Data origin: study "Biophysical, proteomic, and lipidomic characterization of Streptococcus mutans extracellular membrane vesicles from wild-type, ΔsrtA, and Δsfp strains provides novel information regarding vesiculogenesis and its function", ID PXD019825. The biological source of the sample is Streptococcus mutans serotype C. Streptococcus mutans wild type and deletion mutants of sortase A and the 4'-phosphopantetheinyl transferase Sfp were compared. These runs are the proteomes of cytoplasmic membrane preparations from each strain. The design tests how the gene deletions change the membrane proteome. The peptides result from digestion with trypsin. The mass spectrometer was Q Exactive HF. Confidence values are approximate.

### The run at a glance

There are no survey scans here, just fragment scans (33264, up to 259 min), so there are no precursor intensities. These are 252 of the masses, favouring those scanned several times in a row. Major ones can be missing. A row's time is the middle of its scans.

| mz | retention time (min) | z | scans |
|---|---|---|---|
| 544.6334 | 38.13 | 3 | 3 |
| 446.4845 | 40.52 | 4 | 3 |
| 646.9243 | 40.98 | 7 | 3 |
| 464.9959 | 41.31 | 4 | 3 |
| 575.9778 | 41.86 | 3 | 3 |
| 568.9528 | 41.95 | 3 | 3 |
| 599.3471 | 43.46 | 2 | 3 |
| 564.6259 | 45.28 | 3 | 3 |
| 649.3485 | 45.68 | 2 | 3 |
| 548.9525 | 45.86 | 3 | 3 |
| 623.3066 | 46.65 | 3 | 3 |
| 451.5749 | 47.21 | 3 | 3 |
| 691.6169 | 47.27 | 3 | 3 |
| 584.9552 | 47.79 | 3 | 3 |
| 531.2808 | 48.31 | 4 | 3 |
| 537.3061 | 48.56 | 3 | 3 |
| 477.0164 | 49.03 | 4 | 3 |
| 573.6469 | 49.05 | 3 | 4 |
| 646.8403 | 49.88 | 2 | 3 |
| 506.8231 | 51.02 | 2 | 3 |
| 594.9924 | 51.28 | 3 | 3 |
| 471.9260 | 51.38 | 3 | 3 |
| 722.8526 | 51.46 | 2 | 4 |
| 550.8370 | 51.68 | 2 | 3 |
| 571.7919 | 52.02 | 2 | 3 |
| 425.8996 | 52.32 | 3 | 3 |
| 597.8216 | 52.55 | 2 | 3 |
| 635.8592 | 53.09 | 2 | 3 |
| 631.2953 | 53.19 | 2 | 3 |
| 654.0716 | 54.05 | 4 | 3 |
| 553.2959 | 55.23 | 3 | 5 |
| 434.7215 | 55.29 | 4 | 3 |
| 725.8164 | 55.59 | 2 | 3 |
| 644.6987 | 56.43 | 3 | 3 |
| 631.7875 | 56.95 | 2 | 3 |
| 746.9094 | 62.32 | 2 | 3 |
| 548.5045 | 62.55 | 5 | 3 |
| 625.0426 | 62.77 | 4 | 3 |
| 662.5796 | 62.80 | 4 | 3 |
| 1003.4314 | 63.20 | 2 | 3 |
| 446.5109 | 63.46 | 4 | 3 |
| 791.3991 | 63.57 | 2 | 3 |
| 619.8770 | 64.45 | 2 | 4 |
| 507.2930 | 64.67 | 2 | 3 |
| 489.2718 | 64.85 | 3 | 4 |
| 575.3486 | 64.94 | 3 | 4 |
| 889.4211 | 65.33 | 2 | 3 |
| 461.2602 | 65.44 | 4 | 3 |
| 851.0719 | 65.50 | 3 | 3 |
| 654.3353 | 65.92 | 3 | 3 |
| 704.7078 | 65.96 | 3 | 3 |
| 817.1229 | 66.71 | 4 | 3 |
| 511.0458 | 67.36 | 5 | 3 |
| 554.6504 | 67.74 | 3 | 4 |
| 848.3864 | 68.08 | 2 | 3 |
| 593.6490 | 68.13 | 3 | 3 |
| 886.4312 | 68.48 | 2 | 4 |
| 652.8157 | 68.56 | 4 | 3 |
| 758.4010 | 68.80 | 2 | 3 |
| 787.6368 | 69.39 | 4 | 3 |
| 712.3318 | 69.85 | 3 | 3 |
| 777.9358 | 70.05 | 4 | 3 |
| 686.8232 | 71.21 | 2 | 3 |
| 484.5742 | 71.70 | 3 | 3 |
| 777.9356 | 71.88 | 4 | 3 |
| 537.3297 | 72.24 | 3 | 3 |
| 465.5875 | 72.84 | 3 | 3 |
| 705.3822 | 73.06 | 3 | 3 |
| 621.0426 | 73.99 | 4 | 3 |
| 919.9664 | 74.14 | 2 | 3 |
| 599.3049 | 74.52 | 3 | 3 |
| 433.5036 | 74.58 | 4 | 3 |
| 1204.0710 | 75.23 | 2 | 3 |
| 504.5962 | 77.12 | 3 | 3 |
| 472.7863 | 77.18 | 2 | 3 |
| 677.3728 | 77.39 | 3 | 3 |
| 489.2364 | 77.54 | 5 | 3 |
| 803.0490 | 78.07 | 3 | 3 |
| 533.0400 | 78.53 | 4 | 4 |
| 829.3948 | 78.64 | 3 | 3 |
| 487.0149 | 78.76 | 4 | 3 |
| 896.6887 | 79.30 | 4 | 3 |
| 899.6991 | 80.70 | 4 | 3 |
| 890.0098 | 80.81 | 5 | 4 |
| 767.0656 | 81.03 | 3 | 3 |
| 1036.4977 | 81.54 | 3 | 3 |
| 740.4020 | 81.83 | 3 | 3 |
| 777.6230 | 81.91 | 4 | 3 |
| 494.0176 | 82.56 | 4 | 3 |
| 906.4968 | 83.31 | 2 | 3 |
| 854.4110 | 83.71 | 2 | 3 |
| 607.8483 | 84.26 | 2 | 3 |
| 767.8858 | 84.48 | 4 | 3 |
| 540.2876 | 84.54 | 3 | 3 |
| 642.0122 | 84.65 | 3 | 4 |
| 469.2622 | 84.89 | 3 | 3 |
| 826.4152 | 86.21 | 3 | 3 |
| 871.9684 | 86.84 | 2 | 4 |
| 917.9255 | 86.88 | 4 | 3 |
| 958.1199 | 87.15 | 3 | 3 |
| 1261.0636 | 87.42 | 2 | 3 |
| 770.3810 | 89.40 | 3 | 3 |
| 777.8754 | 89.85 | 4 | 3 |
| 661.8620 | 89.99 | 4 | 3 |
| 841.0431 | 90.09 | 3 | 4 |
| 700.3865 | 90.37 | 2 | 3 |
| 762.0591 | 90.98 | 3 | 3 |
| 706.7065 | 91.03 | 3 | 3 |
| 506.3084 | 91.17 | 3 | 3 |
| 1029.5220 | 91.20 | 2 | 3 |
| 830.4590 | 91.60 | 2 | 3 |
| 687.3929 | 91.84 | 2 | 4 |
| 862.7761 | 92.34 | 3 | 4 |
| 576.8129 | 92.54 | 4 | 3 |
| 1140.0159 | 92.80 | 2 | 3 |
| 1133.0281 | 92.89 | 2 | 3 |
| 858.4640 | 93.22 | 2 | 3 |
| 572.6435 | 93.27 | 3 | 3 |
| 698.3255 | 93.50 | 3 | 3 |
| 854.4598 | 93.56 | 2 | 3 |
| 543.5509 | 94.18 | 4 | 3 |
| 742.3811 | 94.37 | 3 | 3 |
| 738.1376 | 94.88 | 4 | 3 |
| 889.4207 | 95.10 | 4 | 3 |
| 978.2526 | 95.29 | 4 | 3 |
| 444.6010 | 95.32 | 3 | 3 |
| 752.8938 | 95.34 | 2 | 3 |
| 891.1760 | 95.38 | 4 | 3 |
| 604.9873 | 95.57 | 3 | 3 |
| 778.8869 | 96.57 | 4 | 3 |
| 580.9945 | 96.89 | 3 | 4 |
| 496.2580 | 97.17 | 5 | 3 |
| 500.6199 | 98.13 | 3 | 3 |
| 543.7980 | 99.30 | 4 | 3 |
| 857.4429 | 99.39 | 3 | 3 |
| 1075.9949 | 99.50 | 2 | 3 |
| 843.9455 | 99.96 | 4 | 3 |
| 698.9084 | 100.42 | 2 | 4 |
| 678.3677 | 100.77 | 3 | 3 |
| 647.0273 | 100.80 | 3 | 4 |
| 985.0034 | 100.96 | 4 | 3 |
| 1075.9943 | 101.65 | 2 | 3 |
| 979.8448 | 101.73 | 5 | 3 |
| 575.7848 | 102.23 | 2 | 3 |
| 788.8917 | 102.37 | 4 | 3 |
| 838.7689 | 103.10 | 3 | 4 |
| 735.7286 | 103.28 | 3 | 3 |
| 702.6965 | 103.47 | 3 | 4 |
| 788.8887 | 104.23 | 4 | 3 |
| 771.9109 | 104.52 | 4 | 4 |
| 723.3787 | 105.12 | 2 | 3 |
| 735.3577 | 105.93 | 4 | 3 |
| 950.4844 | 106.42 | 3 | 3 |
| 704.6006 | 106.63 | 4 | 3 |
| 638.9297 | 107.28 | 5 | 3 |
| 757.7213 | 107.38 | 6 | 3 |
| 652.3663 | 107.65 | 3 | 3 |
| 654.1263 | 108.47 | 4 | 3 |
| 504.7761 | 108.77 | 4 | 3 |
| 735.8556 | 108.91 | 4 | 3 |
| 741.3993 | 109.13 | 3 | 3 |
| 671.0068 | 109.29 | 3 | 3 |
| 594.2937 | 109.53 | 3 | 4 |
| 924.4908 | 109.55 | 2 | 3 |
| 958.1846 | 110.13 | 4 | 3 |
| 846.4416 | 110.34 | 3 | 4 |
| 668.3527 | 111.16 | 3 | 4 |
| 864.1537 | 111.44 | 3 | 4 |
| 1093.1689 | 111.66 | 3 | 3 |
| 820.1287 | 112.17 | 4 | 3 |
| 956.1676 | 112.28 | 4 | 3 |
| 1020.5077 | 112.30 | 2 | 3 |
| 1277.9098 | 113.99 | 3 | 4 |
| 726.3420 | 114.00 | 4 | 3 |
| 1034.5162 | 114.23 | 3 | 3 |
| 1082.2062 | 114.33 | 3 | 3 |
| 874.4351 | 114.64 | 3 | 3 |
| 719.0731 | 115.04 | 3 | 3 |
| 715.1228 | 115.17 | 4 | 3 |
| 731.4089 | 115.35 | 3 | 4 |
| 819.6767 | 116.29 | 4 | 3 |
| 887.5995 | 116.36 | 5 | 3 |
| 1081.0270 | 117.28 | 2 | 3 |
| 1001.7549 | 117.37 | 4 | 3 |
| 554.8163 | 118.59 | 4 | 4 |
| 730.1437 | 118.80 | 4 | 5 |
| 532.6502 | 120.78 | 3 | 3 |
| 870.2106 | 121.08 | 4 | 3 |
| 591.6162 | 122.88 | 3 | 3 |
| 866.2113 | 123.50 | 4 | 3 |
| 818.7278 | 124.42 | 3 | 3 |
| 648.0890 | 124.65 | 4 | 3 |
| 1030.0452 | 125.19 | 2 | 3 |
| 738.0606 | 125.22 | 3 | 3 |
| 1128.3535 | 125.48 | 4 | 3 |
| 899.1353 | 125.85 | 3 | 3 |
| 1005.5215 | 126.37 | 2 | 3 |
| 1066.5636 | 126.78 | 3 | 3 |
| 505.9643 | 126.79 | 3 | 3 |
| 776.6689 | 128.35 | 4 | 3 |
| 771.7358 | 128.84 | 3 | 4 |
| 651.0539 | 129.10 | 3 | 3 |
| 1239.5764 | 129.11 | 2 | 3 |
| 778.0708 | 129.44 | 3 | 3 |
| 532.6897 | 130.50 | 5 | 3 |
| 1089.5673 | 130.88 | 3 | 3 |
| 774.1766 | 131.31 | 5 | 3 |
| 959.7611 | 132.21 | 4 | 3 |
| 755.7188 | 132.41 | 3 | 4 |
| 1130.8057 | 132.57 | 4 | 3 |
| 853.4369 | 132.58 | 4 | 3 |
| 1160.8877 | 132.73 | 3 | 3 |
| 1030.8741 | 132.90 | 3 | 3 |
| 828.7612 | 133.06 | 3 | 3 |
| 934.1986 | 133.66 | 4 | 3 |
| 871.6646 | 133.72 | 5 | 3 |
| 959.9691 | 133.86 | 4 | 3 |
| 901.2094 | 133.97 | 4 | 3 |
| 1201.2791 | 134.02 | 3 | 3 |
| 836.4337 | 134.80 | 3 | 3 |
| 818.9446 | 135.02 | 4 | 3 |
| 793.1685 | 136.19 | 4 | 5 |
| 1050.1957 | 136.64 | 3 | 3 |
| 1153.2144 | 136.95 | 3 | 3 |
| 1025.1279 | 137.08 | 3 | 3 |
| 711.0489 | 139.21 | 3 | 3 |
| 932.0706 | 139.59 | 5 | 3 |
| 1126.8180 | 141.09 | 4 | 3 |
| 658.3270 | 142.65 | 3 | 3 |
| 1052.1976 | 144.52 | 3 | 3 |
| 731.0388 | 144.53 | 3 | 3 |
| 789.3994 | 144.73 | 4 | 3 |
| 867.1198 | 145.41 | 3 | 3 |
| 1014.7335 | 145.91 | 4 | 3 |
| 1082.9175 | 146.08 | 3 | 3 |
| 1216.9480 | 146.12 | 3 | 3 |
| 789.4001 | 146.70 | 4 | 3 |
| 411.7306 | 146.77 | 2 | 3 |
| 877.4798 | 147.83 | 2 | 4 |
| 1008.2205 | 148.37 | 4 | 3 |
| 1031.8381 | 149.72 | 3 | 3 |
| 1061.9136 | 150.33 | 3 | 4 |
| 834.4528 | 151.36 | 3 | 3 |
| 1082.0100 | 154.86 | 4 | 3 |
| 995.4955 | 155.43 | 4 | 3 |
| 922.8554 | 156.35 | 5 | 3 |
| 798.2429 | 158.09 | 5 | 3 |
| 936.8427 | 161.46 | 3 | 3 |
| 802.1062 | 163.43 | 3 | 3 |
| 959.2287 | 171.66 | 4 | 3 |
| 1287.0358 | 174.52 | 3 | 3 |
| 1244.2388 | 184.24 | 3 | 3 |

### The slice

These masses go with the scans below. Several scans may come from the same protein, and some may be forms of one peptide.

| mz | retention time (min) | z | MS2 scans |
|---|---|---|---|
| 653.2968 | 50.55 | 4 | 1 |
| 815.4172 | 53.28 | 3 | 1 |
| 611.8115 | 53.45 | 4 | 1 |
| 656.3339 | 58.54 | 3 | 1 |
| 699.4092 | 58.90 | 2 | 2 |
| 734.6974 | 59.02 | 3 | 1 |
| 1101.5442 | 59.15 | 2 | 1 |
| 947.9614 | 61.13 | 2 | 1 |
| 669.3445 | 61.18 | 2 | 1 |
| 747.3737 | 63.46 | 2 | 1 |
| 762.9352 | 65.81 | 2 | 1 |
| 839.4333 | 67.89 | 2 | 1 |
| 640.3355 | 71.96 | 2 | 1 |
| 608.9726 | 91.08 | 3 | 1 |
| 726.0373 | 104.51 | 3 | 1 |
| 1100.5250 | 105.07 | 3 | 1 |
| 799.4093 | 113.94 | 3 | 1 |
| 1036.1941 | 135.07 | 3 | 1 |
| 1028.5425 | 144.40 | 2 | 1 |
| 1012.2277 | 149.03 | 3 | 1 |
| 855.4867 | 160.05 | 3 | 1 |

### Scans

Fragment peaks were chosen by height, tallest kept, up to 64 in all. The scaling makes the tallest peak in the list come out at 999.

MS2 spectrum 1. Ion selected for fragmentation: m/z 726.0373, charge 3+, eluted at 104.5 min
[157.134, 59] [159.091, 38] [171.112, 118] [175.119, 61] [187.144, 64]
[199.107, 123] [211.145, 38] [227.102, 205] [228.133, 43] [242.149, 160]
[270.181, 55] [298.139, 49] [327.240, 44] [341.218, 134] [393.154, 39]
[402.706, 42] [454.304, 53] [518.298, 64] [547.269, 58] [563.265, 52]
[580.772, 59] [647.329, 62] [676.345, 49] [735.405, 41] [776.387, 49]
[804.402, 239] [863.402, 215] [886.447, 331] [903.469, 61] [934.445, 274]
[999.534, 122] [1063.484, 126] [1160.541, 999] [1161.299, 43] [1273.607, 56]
Assigned peaks: y1 175.12 | y4 518.30 | y5 647.33 | y6 776.39 | y7 863.40 | y8 934.45 | y9 1063.48 | y10 1160.54 | y10 2+ 580.77 | y11 1273.61 | b2 171.11 | b3 228.13 | b6 563.27 | b7 676.35 | b8 804.40 | b9 903.47 | b9-NH3 886.45 | b10-NH3 999.53 | PE-CO internal 199.11 | LP internal 211.15 | PE internal 227.10 | LQ internal 242.15 | PEA internal 298.14 | LQV internal 341.22 | GGFM internal 393.15
Likeliest peptide: VAGGFMLQVLPEASEEEITR
Match probability: 99%
Protein: 33 kDa chaperonin (hslO, Q8CWZ3)

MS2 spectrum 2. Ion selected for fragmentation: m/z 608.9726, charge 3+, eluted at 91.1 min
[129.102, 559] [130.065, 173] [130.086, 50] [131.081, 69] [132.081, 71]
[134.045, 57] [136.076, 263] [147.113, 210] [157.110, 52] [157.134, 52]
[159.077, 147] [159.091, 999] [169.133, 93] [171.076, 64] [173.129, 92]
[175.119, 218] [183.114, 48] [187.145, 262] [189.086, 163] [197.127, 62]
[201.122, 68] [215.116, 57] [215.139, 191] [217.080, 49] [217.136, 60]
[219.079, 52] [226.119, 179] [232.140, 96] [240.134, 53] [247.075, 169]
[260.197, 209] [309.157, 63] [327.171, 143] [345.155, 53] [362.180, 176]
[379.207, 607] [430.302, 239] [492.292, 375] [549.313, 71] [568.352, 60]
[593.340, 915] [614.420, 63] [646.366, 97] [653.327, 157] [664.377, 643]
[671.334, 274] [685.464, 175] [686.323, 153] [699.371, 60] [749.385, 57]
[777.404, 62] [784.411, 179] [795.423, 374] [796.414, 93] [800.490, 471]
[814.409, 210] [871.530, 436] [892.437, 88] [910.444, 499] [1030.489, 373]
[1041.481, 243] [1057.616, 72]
Assigned peaks: y1 175.12 | y2 232.14 | y3 379.21 | y4 492.29 | y5 593.34 | y6 664.38 | y7 795.42 | y8 910.44 | y9 1041.48 | b2 217.08 | b6 671.33 | b7 784.41 | b9 1030.49 | y1-H2O 157.11 | y2-NH3 215.12 | y3-NH3 362.18 | y6-H2O 646.37 | y7-H2O 777.40 | y8-H2O 892.44 | b3-H2O 327.17 | b6-H2O 653.33 | a2 189.09 | TL-CO internal 187.15 | TL-H2O internal 197.13 | TL internal 215.14 | MD-CO internal 219.08 | PQ internal 226.12 | MD internal 247.08
Likeliest peptide: SEKPQTLMDMATIFGR
Match probability: 99%
Protein: Phosphoribosylformylglycinamidine synthase, (FGAM synthase) (purL, Q8DWL5)

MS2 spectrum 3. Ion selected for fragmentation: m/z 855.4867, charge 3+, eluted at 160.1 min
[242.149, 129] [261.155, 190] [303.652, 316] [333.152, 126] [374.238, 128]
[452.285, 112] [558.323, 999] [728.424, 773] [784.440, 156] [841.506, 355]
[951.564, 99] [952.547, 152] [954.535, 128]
Assigned peaks: y3 261.16 | y4 374.24 | y6 558.32 | y8 728.42 | y9 841.51 | b3 333.15 | b8 784.44 | b10 954.54 | y10-H2O 951.56 | y10-NH3 952.55 | QI internal 242.15 | PVAAL internal 452.29
Likeliest peptide: FGQPVAALLGSIEAQIQLGLPSIGGK
Match probability: 90%
Protein: Phosphoribosylformylglycinamidine synthase, (FGAM synthase) (purL, Q8DWL5)

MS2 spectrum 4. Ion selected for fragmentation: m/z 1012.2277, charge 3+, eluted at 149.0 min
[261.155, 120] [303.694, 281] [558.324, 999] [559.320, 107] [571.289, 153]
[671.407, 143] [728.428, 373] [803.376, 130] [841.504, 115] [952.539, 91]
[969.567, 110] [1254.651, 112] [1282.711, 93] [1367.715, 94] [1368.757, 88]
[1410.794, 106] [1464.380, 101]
Against scan 3, this peptide measures about 470.22 Da heavier. The peaks in common include that scan's y3, y6, y8 and y9. Moved by the same mass: that scan's b3 to 803.38 (b7 here), b8 to 1254.65 (b12 here).
Assigned peaks: y3 261.16 | y6 558.32 | y7 671.41 | y8 728.43 | y9 841.50 | y10 969.57 | y14 1410.79 | y26 2+ 1282.71 | b7 803.38 | b11 2+ 571.29 | b12 1254.65 | y10-NH3 952.54
Likeliest peptide: QADRFGQPVAALLGSIEAQIQLGLPSIGGK
Match probability: 90%
Protein: Phosphoribosylformylglycinamidine synthase, (FGAM synthase) (purL, Q8DWL5)

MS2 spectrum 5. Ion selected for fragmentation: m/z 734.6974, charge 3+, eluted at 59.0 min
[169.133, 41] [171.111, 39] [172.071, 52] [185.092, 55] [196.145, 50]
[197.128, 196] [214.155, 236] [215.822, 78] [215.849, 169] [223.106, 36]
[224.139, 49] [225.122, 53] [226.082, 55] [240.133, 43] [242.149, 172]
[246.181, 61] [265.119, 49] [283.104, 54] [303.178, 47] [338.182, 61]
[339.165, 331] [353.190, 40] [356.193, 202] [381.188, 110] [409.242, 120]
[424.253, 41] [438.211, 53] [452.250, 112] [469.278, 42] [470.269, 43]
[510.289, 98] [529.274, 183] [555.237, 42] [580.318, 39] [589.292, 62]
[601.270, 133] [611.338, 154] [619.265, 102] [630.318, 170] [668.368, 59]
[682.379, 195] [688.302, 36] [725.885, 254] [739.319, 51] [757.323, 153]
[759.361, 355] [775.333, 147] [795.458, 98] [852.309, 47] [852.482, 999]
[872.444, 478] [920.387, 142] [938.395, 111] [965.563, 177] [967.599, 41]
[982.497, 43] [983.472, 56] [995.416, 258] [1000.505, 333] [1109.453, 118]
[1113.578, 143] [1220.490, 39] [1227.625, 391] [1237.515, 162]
Assigned peaks: y2 246.18 | y3 409.24 | y4 510.29 | y5 611.34 | y6 682.38 | y7 795.46 | y8 852.48 | y9 965.56 | b4 381.19 | b5 438.21 | b6 601.27 | b7 688.30 | b8 775.33 | b9 938.40 | b10 995.42 | b11 1109.45 | b11 2+ 555.24 | b12 1237.52 | b12 2+ 619.27 | b8-H2O 757.32 | b9-H2O 920.39 | b12-NH3 1220.49 | a4 353.19 | IG internal 171.11 | GN internal 172.07 | TY internal 265.12
Likeliest peptide: TAAHGYSSYGNQIGLATTYVK
Match probability: 99%
Protein: Phosphoribosylformylglycinamidine synthase, (FGAM synthase) (purL, Q8DWL5)
Probably mixed in: QINLQIETPEAGR/2 at m/z 734.89, with b2 242.15 | y3 303.18 | b3 356.19 | b4 469.28 | y5 529.27 | y6 630.32 | y7 759.36 | y8 872.44 | y9 1000.51 | y10 1113.58 | y11 1227.63

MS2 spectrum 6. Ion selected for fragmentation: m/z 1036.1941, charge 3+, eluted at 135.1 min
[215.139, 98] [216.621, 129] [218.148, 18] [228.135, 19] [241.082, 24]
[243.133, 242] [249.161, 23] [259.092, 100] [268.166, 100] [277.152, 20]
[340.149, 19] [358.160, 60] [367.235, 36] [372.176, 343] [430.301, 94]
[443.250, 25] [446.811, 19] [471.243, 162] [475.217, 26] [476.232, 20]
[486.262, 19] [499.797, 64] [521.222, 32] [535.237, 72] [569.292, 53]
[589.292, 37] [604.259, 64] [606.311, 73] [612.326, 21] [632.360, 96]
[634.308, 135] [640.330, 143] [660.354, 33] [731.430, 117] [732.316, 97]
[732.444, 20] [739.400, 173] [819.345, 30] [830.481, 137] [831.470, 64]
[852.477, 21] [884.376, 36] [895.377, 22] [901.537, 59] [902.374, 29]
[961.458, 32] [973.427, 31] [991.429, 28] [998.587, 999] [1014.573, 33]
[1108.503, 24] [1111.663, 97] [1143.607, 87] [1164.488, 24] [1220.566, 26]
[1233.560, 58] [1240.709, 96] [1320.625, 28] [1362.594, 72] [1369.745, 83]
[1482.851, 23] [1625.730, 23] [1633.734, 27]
Assigned peaks: y4 430.30 | y6 632.36 | y7 731.43 | y9 901.54 | y10 998.59 | y10 2+ 499.80 | y11 1111.66 | y12 1240.71 | y13 1369.75 | y14 1482.85 | b2 243.13 | b3 372.18 | b4 471.24 | b5 634.31 | b8 961.46 | b9 1108.50 | a2 215.14 | a4 443.25 | a5 606.31 | EE-H2O internal 241.08 | EE internal 259.09 | PAV internal 268.17 | EEV-H2O internal 340.15 | EEV internal 358.16 | PAVV internal 367.24 | PTEF internal 475.22 | EEVY internal 521.22 | PAVVSD internal 569.29 | PTEFE internal 604.26 | PTEFEQ internal 732.32
Likeliest peptide: LEEVYPTEFEQSTALEEIPAVVSDAVIK
Match probability: 99%
Protein: Phosphoribosylformylglycinamidine synthase, (FGAM synthase) (purL, Q8DWL5)

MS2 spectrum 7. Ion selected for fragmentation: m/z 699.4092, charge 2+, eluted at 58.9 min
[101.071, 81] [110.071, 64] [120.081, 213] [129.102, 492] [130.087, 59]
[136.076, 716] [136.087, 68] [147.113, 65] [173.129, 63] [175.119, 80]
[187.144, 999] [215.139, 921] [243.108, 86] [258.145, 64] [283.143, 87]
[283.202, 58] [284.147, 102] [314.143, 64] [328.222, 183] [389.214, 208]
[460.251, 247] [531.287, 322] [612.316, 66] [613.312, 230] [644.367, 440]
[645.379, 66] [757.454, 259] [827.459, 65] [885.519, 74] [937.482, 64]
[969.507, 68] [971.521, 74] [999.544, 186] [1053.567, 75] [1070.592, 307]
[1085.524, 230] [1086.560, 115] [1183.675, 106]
Assigned peaks: y1 147.11 | y3 389.21 | y4 460.25 | y5 531.29 | y6 644.37 | y7 757.45 | y8 885.52 | y9 999.54 | y10 1070.59 | y11 1183.68 | b2 215.14 | b3 328.22 | y1-H2O 129.10 | y1-NH3 130.09 | y2-NH3 258.15 | y10-NH3 1053.57 | a2 187.14 | NQ internal 243.11 | ANQ internal 314.14 | imm. Q 101.07
Likeliest peptide: TLIANQILAANQK
Match probability: 99%
Protein: 33 kDa chaperonin (hslO, Q8CWZ3)

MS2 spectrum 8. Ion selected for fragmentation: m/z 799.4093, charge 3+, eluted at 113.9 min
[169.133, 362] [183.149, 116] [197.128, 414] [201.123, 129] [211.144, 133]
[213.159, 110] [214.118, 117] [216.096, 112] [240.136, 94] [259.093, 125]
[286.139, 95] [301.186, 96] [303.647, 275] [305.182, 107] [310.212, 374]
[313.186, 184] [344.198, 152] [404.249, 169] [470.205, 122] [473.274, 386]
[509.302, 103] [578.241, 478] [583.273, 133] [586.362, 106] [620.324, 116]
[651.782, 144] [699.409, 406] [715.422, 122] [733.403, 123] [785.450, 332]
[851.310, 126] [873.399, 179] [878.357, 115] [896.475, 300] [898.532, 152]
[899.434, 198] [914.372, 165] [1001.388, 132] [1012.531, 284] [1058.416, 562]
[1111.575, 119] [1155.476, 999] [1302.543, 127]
Assigned peaks: y3 305.18 | y5 583.27 | y8 914.37 | y9 1001.39 | y10 1058.42 | y11 1155.48 | y11 2+ 578.24 | y12 1302.54 | y12 2+ 651.78 | b3 313.19 | b7 785.45 | b8 898.53 | y2-NH3 201.12 | PLV internal 310.21 | PVF internal 344.20 | PLVY internal 473.27 | PLVYI internal 586.36
Likeliest peptide: IAQPLVYIPVFPGSN[Deamidated]SEYDSAK
Match probability: 85%
Protein: Phosphoribosylformylglycinamidine synthase, (FGAM synthase) (purL, Q8DWL5)

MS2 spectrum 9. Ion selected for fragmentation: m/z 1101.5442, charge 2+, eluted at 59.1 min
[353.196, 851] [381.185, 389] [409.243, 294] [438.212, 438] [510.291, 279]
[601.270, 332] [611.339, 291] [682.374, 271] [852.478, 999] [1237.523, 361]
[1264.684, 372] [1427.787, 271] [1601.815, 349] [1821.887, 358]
Same neutral mass as scan 5, at another charge and at about the same time. The peaks in common include scan 5's b5, b6, b12, y3, y4, y5, y6 and y8.
Assigned peaks: y3 409.24 | y4 510.29 | y5 611.34 | y6 682.37 | y8 852.48 | y12 1264.68 | y15 1601.82 | y17 1821.89 | b4 381.19 | b5 438.21 | b6 601.27 | b12 1237.52
Likeliest peptide: TAAHGYSSYGNQIGLATTYVK
Match probability: 99%
Protein: Phosphoribosylformylglycinamidine synthase, (FGAM synthase) (purL, Q8DWL5)

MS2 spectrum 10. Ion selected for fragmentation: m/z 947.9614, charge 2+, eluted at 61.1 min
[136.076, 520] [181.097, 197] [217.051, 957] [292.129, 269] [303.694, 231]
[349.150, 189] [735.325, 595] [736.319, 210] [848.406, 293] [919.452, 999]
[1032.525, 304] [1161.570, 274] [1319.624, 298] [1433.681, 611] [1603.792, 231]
Assigned peaks: y6 735.33 | y7 848.41 | y8 919.45 | y9 1032.53 | y10 1161.57 | y12 1319.62 | y13 1433.68 | y15 1603.79 | b2 292.13 | b3 349.15 | imm. Y 136.08
Likeliest peptide: YQGLNGTEIAISESQER
Match probability: 99%
Protein: Phosphoribosylformylglycinamidine synthase, (FGAM synthase) (purL, Q8DWL5)

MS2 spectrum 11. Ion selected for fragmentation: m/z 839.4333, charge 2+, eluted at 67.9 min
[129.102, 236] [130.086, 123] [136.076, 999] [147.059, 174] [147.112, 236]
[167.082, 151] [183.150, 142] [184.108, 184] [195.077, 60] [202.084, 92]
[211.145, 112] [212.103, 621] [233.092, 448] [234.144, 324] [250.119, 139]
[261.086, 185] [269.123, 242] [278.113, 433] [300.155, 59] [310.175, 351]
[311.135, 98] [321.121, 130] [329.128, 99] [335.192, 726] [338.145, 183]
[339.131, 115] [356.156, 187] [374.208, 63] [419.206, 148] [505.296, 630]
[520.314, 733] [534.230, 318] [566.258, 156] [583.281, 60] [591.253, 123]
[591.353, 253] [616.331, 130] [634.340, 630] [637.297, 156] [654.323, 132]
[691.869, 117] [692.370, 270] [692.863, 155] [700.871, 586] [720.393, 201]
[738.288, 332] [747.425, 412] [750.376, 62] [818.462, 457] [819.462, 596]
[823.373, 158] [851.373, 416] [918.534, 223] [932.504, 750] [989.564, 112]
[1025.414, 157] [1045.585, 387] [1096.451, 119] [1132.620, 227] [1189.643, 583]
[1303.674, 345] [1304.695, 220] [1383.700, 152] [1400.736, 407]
Assigned peaks: y1 147.11 | y2 234.14 | y3 335.19 | y5 505.30 | y6 634.34 | y7 747.43 | y8 818.46 | y9 932.50 | y10 1045.59 | y11 1132.62 | y12 1189.64 | y13 1303.67 | y14 1400.74 | y14 2+ 700.87 | b2 278.11 | y1-H2O 129.10 | y1-NH3 130.09 | y6-H2O 616.33 | y14-NH3 1383.70 | y14-H2O 2+ 691.87 | b2-NH3 261.09 | a2 250.12 | NP-CO internal 184.11 | NP internal 212.10 | PNG internal 269.12 | IEG internal 300.16 | PNGS internal 356.16 | PNGSLN internal 583.28 | imm. Y 136.08
Likeliest peptide: YNPNGSLNAIEGITSK
Match probability: 90%
Protein: Phosphoribosylformylglycinamidine synthase, (FGAM synthase) (purL, Q8DWL5)

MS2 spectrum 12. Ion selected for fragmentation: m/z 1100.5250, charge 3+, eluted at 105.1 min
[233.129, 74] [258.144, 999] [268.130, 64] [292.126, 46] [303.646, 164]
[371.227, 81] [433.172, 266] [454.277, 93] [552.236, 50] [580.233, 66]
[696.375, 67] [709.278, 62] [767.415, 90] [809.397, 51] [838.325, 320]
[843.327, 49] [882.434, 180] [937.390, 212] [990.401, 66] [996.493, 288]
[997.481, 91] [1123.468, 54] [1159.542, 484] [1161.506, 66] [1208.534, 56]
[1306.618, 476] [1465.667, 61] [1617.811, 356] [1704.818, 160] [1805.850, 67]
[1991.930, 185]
Assigned peaks: y4 454.28 | y6 696.38 | y7 767.42 | y8 882.43 | y9 996.49 | y10 1159.54 | y11 1306.62 | y14 1617.81 | y14 2+ 809.40 | y15 1704.82 | y16 1805.85 | y18 1991.93 | b3 258.14 | b4 371.23 | b11 1208.53 | PYGD internal 433.17 | PYGDF internal 580.23 | PYGDFE internal 709.28
Likeliest peptide: SGLLPYGDFEEVGETSPTLFYNDANQHVAK selected as M+1
Match probability: 90%
Protein: Phosphoribosylformylglycinamidine synthase, (FGAM synthase) (purL, Q8DWL5)

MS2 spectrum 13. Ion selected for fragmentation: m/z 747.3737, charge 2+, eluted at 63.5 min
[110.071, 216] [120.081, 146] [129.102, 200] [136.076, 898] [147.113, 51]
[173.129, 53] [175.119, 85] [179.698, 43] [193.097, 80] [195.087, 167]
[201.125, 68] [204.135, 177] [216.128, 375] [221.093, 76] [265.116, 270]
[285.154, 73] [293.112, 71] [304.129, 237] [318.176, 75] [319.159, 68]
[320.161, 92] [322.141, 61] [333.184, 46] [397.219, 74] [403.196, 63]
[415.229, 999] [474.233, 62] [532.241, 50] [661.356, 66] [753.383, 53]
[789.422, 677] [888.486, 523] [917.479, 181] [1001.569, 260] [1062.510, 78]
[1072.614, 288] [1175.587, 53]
Assigned peaks: y1 147.11 | y3 318.18 | y4 415.23 | y8 917.48 | b2 293.11 | y1-H2O 129.10 | y4-H2O 397.22 | y7-NH3 753.38 | a2 265.12 | NGL internal 285.15 | imm. F 120.08 | imm. Y 136.08
Likeliest peptide: YENGLFQNIPGNK
Match probability: 90%
Protein: Phosphoribosylformylglycinamidine synthase, (FGAM synthase) (purL, Q8DWL5)
Probably mixed in: GYTVAIVGATGAVGTR/2 at m/z 746.91, with y1 175.12 | b2 221.09 | b3 322.14 | y7 661.36 | y9 789.42 | y10 888.49 | y11 1001.57 | y12 1072.61

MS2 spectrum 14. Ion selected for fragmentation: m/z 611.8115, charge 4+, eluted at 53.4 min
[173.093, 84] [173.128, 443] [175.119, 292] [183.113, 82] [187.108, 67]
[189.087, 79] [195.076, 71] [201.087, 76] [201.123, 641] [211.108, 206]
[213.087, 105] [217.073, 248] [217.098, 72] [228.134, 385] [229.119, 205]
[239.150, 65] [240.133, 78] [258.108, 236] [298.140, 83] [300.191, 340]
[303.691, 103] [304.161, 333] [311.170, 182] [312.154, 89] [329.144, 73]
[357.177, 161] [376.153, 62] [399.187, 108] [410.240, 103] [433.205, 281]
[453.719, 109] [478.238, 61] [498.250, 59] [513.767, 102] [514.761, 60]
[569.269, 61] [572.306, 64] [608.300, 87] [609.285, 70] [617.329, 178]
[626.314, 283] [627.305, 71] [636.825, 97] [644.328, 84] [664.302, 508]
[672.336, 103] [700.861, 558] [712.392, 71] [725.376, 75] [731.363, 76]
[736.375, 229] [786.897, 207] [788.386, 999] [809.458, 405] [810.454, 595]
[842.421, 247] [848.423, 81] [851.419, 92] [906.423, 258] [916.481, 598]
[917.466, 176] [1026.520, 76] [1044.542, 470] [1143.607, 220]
Assigned peaks: y1 175.12 | y2 304.16 | y3 433.21 | y5 617.33 | y6 731.36 | y7 788.39 | y8 916.48 | y9 1044.54 | y10 1143.61 | y10 2+ 572.31 | y11 2+ 636.83 | y12 2+ 672.34 | y13 2+ 700.86 | y14 2+ 736.38 | y15 2+ 786.90 | y16 2+ 851.42 | b2 228.13 | b6 644.33 | y6-H2O 2+ 357.18 | y9-H2O 2+ 513.77 | y16-H2O 2+ 842.42 | b2-NH3 211.11 | b3-H2O 311.17 | b3-NH3 312.15 | b4-H2O 410.24 | b6-H2O 626.31 | b6-NH3 627.31 | b7-H2O 725.38 | b10-H2O 1026.52 | b17-H2O 2+ 848.42 | TA internal 173.09 | TV-CO internal 173.13 | TV-H2O internal 183.11 | SV internal 187.11 | AE internal 201.09 | TV internal 201.12 | VE internal 229.12 | GAE internal 258.11 | AGAE internal 329.14
Likeliest peptide: VQTVESVETAGAEVQKGNAIEER
Match probability: 99%
Protein: Phosphoribosylformylglycinamidine synthase, (FGAM synthase) (purL, Q8DWL5)

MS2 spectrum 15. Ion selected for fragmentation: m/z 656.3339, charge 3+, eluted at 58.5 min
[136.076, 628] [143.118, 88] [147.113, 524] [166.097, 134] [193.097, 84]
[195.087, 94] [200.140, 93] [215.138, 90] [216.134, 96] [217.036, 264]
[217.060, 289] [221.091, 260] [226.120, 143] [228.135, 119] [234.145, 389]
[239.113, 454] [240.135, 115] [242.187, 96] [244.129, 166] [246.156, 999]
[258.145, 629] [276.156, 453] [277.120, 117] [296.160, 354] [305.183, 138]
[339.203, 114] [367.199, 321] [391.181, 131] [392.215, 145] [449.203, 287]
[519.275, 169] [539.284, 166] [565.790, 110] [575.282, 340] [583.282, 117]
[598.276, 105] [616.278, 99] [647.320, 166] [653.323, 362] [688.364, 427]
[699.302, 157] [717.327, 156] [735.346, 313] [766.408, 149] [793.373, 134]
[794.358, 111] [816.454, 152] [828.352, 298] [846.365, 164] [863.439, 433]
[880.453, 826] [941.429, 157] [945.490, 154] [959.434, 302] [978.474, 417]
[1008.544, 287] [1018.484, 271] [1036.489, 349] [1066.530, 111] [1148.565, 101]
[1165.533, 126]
Assigned peaks: y1 147.11 | y2 234.15 | y3 305.18 | y4 392.22 | y5 539.28 | y6 653.32 | y7 766.41 | y8 880.45 | y9 1008.54 | b2 239.11 | b5 616.28 | b6 717.33 | b7 846.37 | b8 959.43 | y2-H2O 216.13 | y8-NH3 863.44 | b6-H2O 699.30 | b7-H2O 828.35 | b8-H2O 941.43
Likeliest peptide: HTTFETELKNINFSASK
Match probability: 99%
Protein: Phosphoribosylformylglycinamidine synthase, (FGAM synthase) (purL, Q8DWL5)

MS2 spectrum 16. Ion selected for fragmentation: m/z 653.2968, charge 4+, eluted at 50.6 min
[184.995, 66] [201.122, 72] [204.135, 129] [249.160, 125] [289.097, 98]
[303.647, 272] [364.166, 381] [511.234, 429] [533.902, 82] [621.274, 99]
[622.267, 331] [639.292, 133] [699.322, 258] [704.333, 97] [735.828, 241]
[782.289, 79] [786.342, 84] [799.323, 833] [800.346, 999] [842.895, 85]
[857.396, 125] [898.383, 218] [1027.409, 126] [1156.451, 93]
Assigned peaks: y2 204.14 | y3 364.17 | y4 511.23 | y5 639.29 | y6 799.32 | y7 898.38 | b6 704.33 | b13 2+ 735.83 | b14 2+ 800.35 | b14 3+ 533.90 | y5-NH3 622.27 | y6-NH3 782.29 | C[Carbamidomethyl]Q internal 289.10
Likeliest peptide: SDLKEMKEEDHGAEIVC[Carbamidomethyl]QFC[Carbamidomethyl]GK
Match probability: 90%
Protein: 33 kDa chaperonin (hslO, Q8CWZ3)

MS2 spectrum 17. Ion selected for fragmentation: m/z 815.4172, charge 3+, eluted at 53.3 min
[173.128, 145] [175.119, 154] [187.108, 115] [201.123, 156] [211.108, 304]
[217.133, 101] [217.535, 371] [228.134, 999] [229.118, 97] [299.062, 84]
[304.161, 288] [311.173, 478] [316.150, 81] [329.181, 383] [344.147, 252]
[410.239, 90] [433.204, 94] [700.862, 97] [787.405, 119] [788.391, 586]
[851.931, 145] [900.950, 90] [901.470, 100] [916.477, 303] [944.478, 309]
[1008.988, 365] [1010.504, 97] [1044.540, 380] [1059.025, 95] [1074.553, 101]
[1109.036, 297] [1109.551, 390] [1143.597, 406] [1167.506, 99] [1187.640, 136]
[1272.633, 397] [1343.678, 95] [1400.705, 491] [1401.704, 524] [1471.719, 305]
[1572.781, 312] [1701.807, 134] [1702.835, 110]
Same neutral mass as scan 14, in a different charge state and at about the same time. The peaks in common include scan 14's b2, y1, y2, y3, y7, y8, y10 and y13 2+.
Assigned peaks: y1 175.12 | y2 304.16 | y3 433.20 | y7 788.39 | y8 916.48 | y10 1143.60 | y11 1272.63 | y12 1343.68 | y13 2+ 700.86 | y15 1572.78 | y16 1701.81 | y17 2+ 900.95 | y18 2+ 944.48 | y19 2+ 1008.99 | y21 2+ 1109.04 | b2 228.13 | b3 329.18 | b10 1044.54 | b14 1400.71 | b2-NH3 211.11 | b3-H2O 311.17 | b4-H2O 410.24 | TV-CO internal 173.13 | SV internal 187.11 | TV internal 201.12 | VE internal 229.12 | VES internal 316.15 | b14 13C 1401.70
Likeliest peptide: VQTVESVETAGAEVQKGNAIEER
Match probability: 99%
Protein: Phosphoribosylformylglycinamidine synthase, (FGAM synthase) (purL, Q8DWL5)

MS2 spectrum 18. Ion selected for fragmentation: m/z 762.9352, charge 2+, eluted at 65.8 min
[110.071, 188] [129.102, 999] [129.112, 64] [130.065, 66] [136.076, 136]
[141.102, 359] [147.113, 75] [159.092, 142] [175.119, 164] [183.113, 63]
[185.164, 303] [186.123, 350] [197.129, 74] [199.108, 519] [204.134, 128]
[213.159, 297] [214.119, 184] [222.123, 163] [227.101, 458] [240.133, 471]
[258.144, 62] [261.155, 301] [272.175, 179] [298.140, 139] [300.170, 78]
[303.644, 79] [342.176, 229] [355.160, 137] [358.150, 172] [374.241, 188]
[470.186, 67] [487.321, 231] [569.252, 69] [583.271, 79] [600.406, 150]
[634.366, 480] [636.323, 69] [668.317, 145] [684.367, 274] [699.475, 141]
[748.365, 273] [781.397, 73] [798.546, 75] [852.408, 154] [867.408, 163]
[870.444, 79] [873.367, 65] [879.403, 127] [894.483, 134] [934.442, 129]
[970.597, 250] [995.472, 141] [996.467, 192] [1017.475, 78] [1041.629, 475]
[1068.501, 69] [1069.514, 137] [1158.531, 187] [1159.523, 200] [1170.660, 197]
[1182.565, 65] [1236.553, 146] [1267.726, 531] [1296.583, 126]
Assigned peaks: y1 147.11 | y2 204.13 | y3 261.16 | y4 374.24 | y5 487.32 | y6 600.41 | y7 699.48 | y8 798.55 | y10 970.60 | y11 1041.63 | y12 1170.66 | y13 1267.73 | y13 2+ 634.37 | b2 258.14 | y1-H2O 129.10 | y2-H2O 186.12 | b2-H2O 240.13 | b7-H2O 2+ 355.16 | PEA internal 298.14 | PEAGD internal 470.19 | PEAGDV internal 569.25
Likeliest peptide: EKPEAGDVVILLGGK
Match probability: 99%
Protein: Phosphoribosylformylglycinamidine synthase, (FGAM synthase) (purL, Q8DWL5)

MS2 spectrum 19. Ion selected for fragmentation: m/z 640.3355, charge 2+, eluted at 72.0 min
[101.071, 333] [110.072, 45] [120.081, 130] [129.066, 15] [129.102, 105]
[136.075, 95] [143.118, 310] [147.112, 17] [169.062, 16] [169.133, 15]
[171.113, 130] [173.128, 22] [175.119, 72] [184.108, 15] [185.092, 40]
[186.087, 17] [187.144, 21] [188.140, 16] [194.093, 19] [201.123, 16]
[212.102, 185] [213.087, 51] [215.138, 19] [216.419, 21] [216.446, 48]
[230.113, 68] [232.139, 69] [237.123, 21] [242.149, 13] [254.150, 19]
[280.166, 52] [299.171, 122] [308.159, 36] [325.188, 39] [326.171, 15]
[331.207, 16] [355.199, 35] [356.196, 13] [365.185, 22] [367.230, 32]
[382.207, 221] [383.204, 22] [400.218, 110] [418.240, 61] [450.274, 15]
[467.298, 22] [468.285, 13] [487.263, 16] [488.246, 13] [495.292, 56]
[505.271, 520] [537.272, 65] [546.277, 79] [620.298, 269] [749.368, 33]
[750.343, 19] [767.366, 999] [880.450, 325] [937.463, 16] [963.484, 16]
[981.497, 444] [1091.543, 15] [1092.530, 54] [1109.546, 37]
Assigned peaks: y1 175.12 | y2 232.14 | y3 331.21 | y4 418.24 | y5 505.27 | y6 620.30 | y7 767.37 | y8 880.45 | y9 981.50 | y10 1109.55 | b2 171.11 | b3 299.17 | b4 400.22 | y5-H2O 487.26 | y5-NH3 488.25 | y7-NH3 750.34 | y9-H2O 963.48 | y10-H2O 1091.54 | y10-NH3 1092.53 | y10-H2O 2+ 546.28 | b4-H2O 382.21 | b5-H2O 495.29 | a2 143.12 | TI-CO internal 187.14 | QT-H2O internal 212.10 | TI internal 215.14 | QT internal 230.11 | LQ internal 242.15 | imm. Q 101.07 | imm. F 120.08
Likeliest peptide: GLQTIFDSSVGR
Match probability: 99%
Protein: Phosphoribosylformylglycinamidine synthase, (FGAM synthase) (purL, Q8DWL5)

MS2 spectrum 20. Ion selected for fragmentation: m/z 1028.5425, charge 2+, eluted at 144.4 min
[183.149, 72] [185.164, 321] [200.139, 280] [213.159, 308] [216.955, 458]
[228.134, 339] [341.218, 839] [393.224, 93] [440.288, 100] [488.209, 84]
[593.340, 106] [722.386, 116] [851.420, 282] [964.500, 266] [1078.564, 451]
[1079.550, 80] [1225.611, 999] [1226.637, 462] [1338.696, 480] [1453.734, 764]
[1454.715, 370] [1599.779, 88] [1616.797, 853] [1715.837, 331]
Assigned peaks: y3 393.22 | y5 593.34 | y6 722.39 | y7 851.42 | y8 964.50 | y9 1078.56 | y10 1225.61 | y11 1338.70 | y12 1453.73 | y13 1616.80 | y14 1715.84 | b2 213.16 | b3 341.22 | b4 440.29 | y13-NH3 1599.78 | a2 185.16 | VQ-CO internal 200.14 | VQ internal 228.13
Likeliest peptide: IVQVYDIFNLEESLFAR
Match probability: 99%
Protein: Phosphoribosylformylglycinamidine synthase, (FGAM synthase) (purL, Q8DWL5)

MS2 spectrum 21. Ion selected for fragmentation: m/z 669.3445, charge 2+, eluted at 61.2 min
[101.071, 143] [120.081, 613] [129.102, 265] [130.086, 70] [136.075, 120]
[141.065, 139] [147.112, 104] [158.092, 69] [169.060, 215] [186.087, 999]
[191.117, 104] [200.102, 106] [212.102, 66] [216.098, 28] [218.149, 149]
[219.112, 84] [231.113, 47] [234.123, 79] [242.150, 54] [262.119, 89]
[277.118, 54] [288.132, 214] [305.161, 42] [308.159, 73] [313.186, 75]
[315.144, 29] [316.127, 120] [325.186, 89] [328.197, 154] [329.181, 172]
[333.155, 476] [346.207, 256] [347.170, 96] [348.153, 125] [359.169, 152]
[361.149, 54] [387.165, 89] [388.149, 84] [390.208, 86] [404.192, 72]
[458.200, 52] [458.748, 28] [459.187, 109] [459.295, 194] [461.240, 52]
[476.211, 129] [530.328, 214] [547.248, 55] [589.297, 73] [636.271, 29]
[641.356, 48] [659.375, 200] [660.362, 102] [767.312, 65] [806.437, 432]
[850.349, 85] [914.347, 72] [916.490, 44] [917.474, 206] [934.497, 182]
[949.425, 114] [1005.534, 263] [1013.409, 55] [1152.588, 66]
Assigned peaks: y1 147.11 | y2 218.15 | y3 346.21 | y4 459.30 | y5 530.33 | y6 659.38 | y7 806.44 | y8 934.50 | y9 1005.53 | b2 186.09 | b3 333.16 | b4 404.19 | y1-H2O 129.10 | y1-NH3 130.09 | y3-H2O 328.20 | y3-NH3 329.18 | y6-H2O 641.36 | y8-H2O 916.49 | y8-NH3 917.47 | y8-H2O 2+ 458.75 | b2-NH3 169.06 | b3-H2O 315.14 | b3-NH3 316.13 | b4-NH3 387.17 | a2 158.09 | a3 305.16 | FA-CO internal 191.12 | AQ internal 200.10 | FA internal 219.11 | NF-CO internal 234.12 | IQ internal 242.15 | NF internal 262.12 | FE internal 277.12 | AIQ internal 313.19 | FAQ internal 347.17 | FEA internal 348.15 | FEAI internal 461.24 | AQFE internal 476.21 | imm. Q 101.07 | imm. F 120.08
Likeliest peptide: ANFAQFEAIQAK
Match probability: 99%
Protein: Phosphoribosylformylglycinamidine synthase, (FGAM synthase) (purL, Q8DWL5)

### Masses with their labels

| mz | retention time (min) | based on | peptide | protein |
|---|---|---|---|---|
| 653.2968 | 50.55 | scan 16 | SDLKEMKEEDHGAEIVC[Carbamidomethyl]QFC[Carbamidomethyl]GK | hslO |
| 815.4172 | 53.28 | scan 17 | VQTVESVETAGAEVQKGNAIEER | purL |
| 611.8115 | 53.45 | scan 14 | VQTVESVETAGAEVQKGNAIEER | purL |
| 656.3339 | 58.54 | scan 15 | HTTFETELKNINFSASK | purL |
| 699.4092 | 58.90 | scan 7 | TLIANQILAANQK | hslO |
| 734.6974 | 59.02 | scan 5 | TAAHGYSSYGNQIGLATTYVK | purL |
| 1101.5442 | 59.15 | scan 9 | TAAHGYSSYGNQIGLATTYVK | purL |
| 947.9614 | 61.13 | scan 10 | YQGLNGTEIAISESQER | purL |
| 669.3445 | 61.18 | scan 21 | ANFAQFEAIQAK | purL |
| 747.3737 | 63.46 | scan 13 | YENGLFQNIPGNK | purL |
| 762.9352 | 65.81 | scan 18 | EKPEAGDVVILLGGK | purL |
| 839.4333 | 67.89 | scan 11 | YNPNGSLNAIEGITSK | purL |
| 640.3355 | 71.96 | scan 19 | GLQTIFDSSVGR | purL |
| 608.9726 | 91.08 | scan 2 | SEKPQTLMDMATIFGR | purL |
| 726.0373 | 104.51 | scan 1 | VAGGFMLQVLPEASEEEITR | hslO |
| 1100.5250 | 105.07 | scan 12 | SGLLPYGDFEEVGETSPTLFYNDANQHVAK selected as M+1 | purL |
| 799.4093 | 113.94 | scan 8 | IAQPLVYIPVFPGSN[Deamidated]SEYDSAK | purL |
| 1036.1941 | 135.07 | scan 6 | LEEVYPTEFEQSTALEEIPAVVSDAVIK | purL |
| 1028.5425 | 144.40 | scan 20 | IVQVYDIFNLEESLFAR | purL |
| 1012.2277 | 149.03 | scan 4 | QADRFGQPVAALLGSIEAQIQLGLPSIGGK | purL |
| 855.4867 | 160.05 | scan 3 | FGQPVAALLGSIEAQIQLGLPSIGGK | purL |

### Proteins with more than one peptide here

- Scans 1, 7 and 16: 3 peptides of 33 kDa chaperonin (hslO, Q8CWZ3). These scans cover residues 45-57, 170-189 and 252-273 of its 290 residues.
- Scans 2, 3, 4, 5, 6, 8, 9, 10, 11, 12, 13, 14, 15, 17, 18, 19, 20 and 21: 16 peptides of Phosphoribosylformylglycinamidine synthase, (FGAM synthase) (purL, Q8DWL5). These scans cover residues 38-54, 228-244, 266-281, 387-407, 436-450, 465-487, 535-551, 653-664, 752-781, 841-852, 942-969, 974-995, 1089-1118, 1185-1200 and 1214-1226 of its 1241 residues.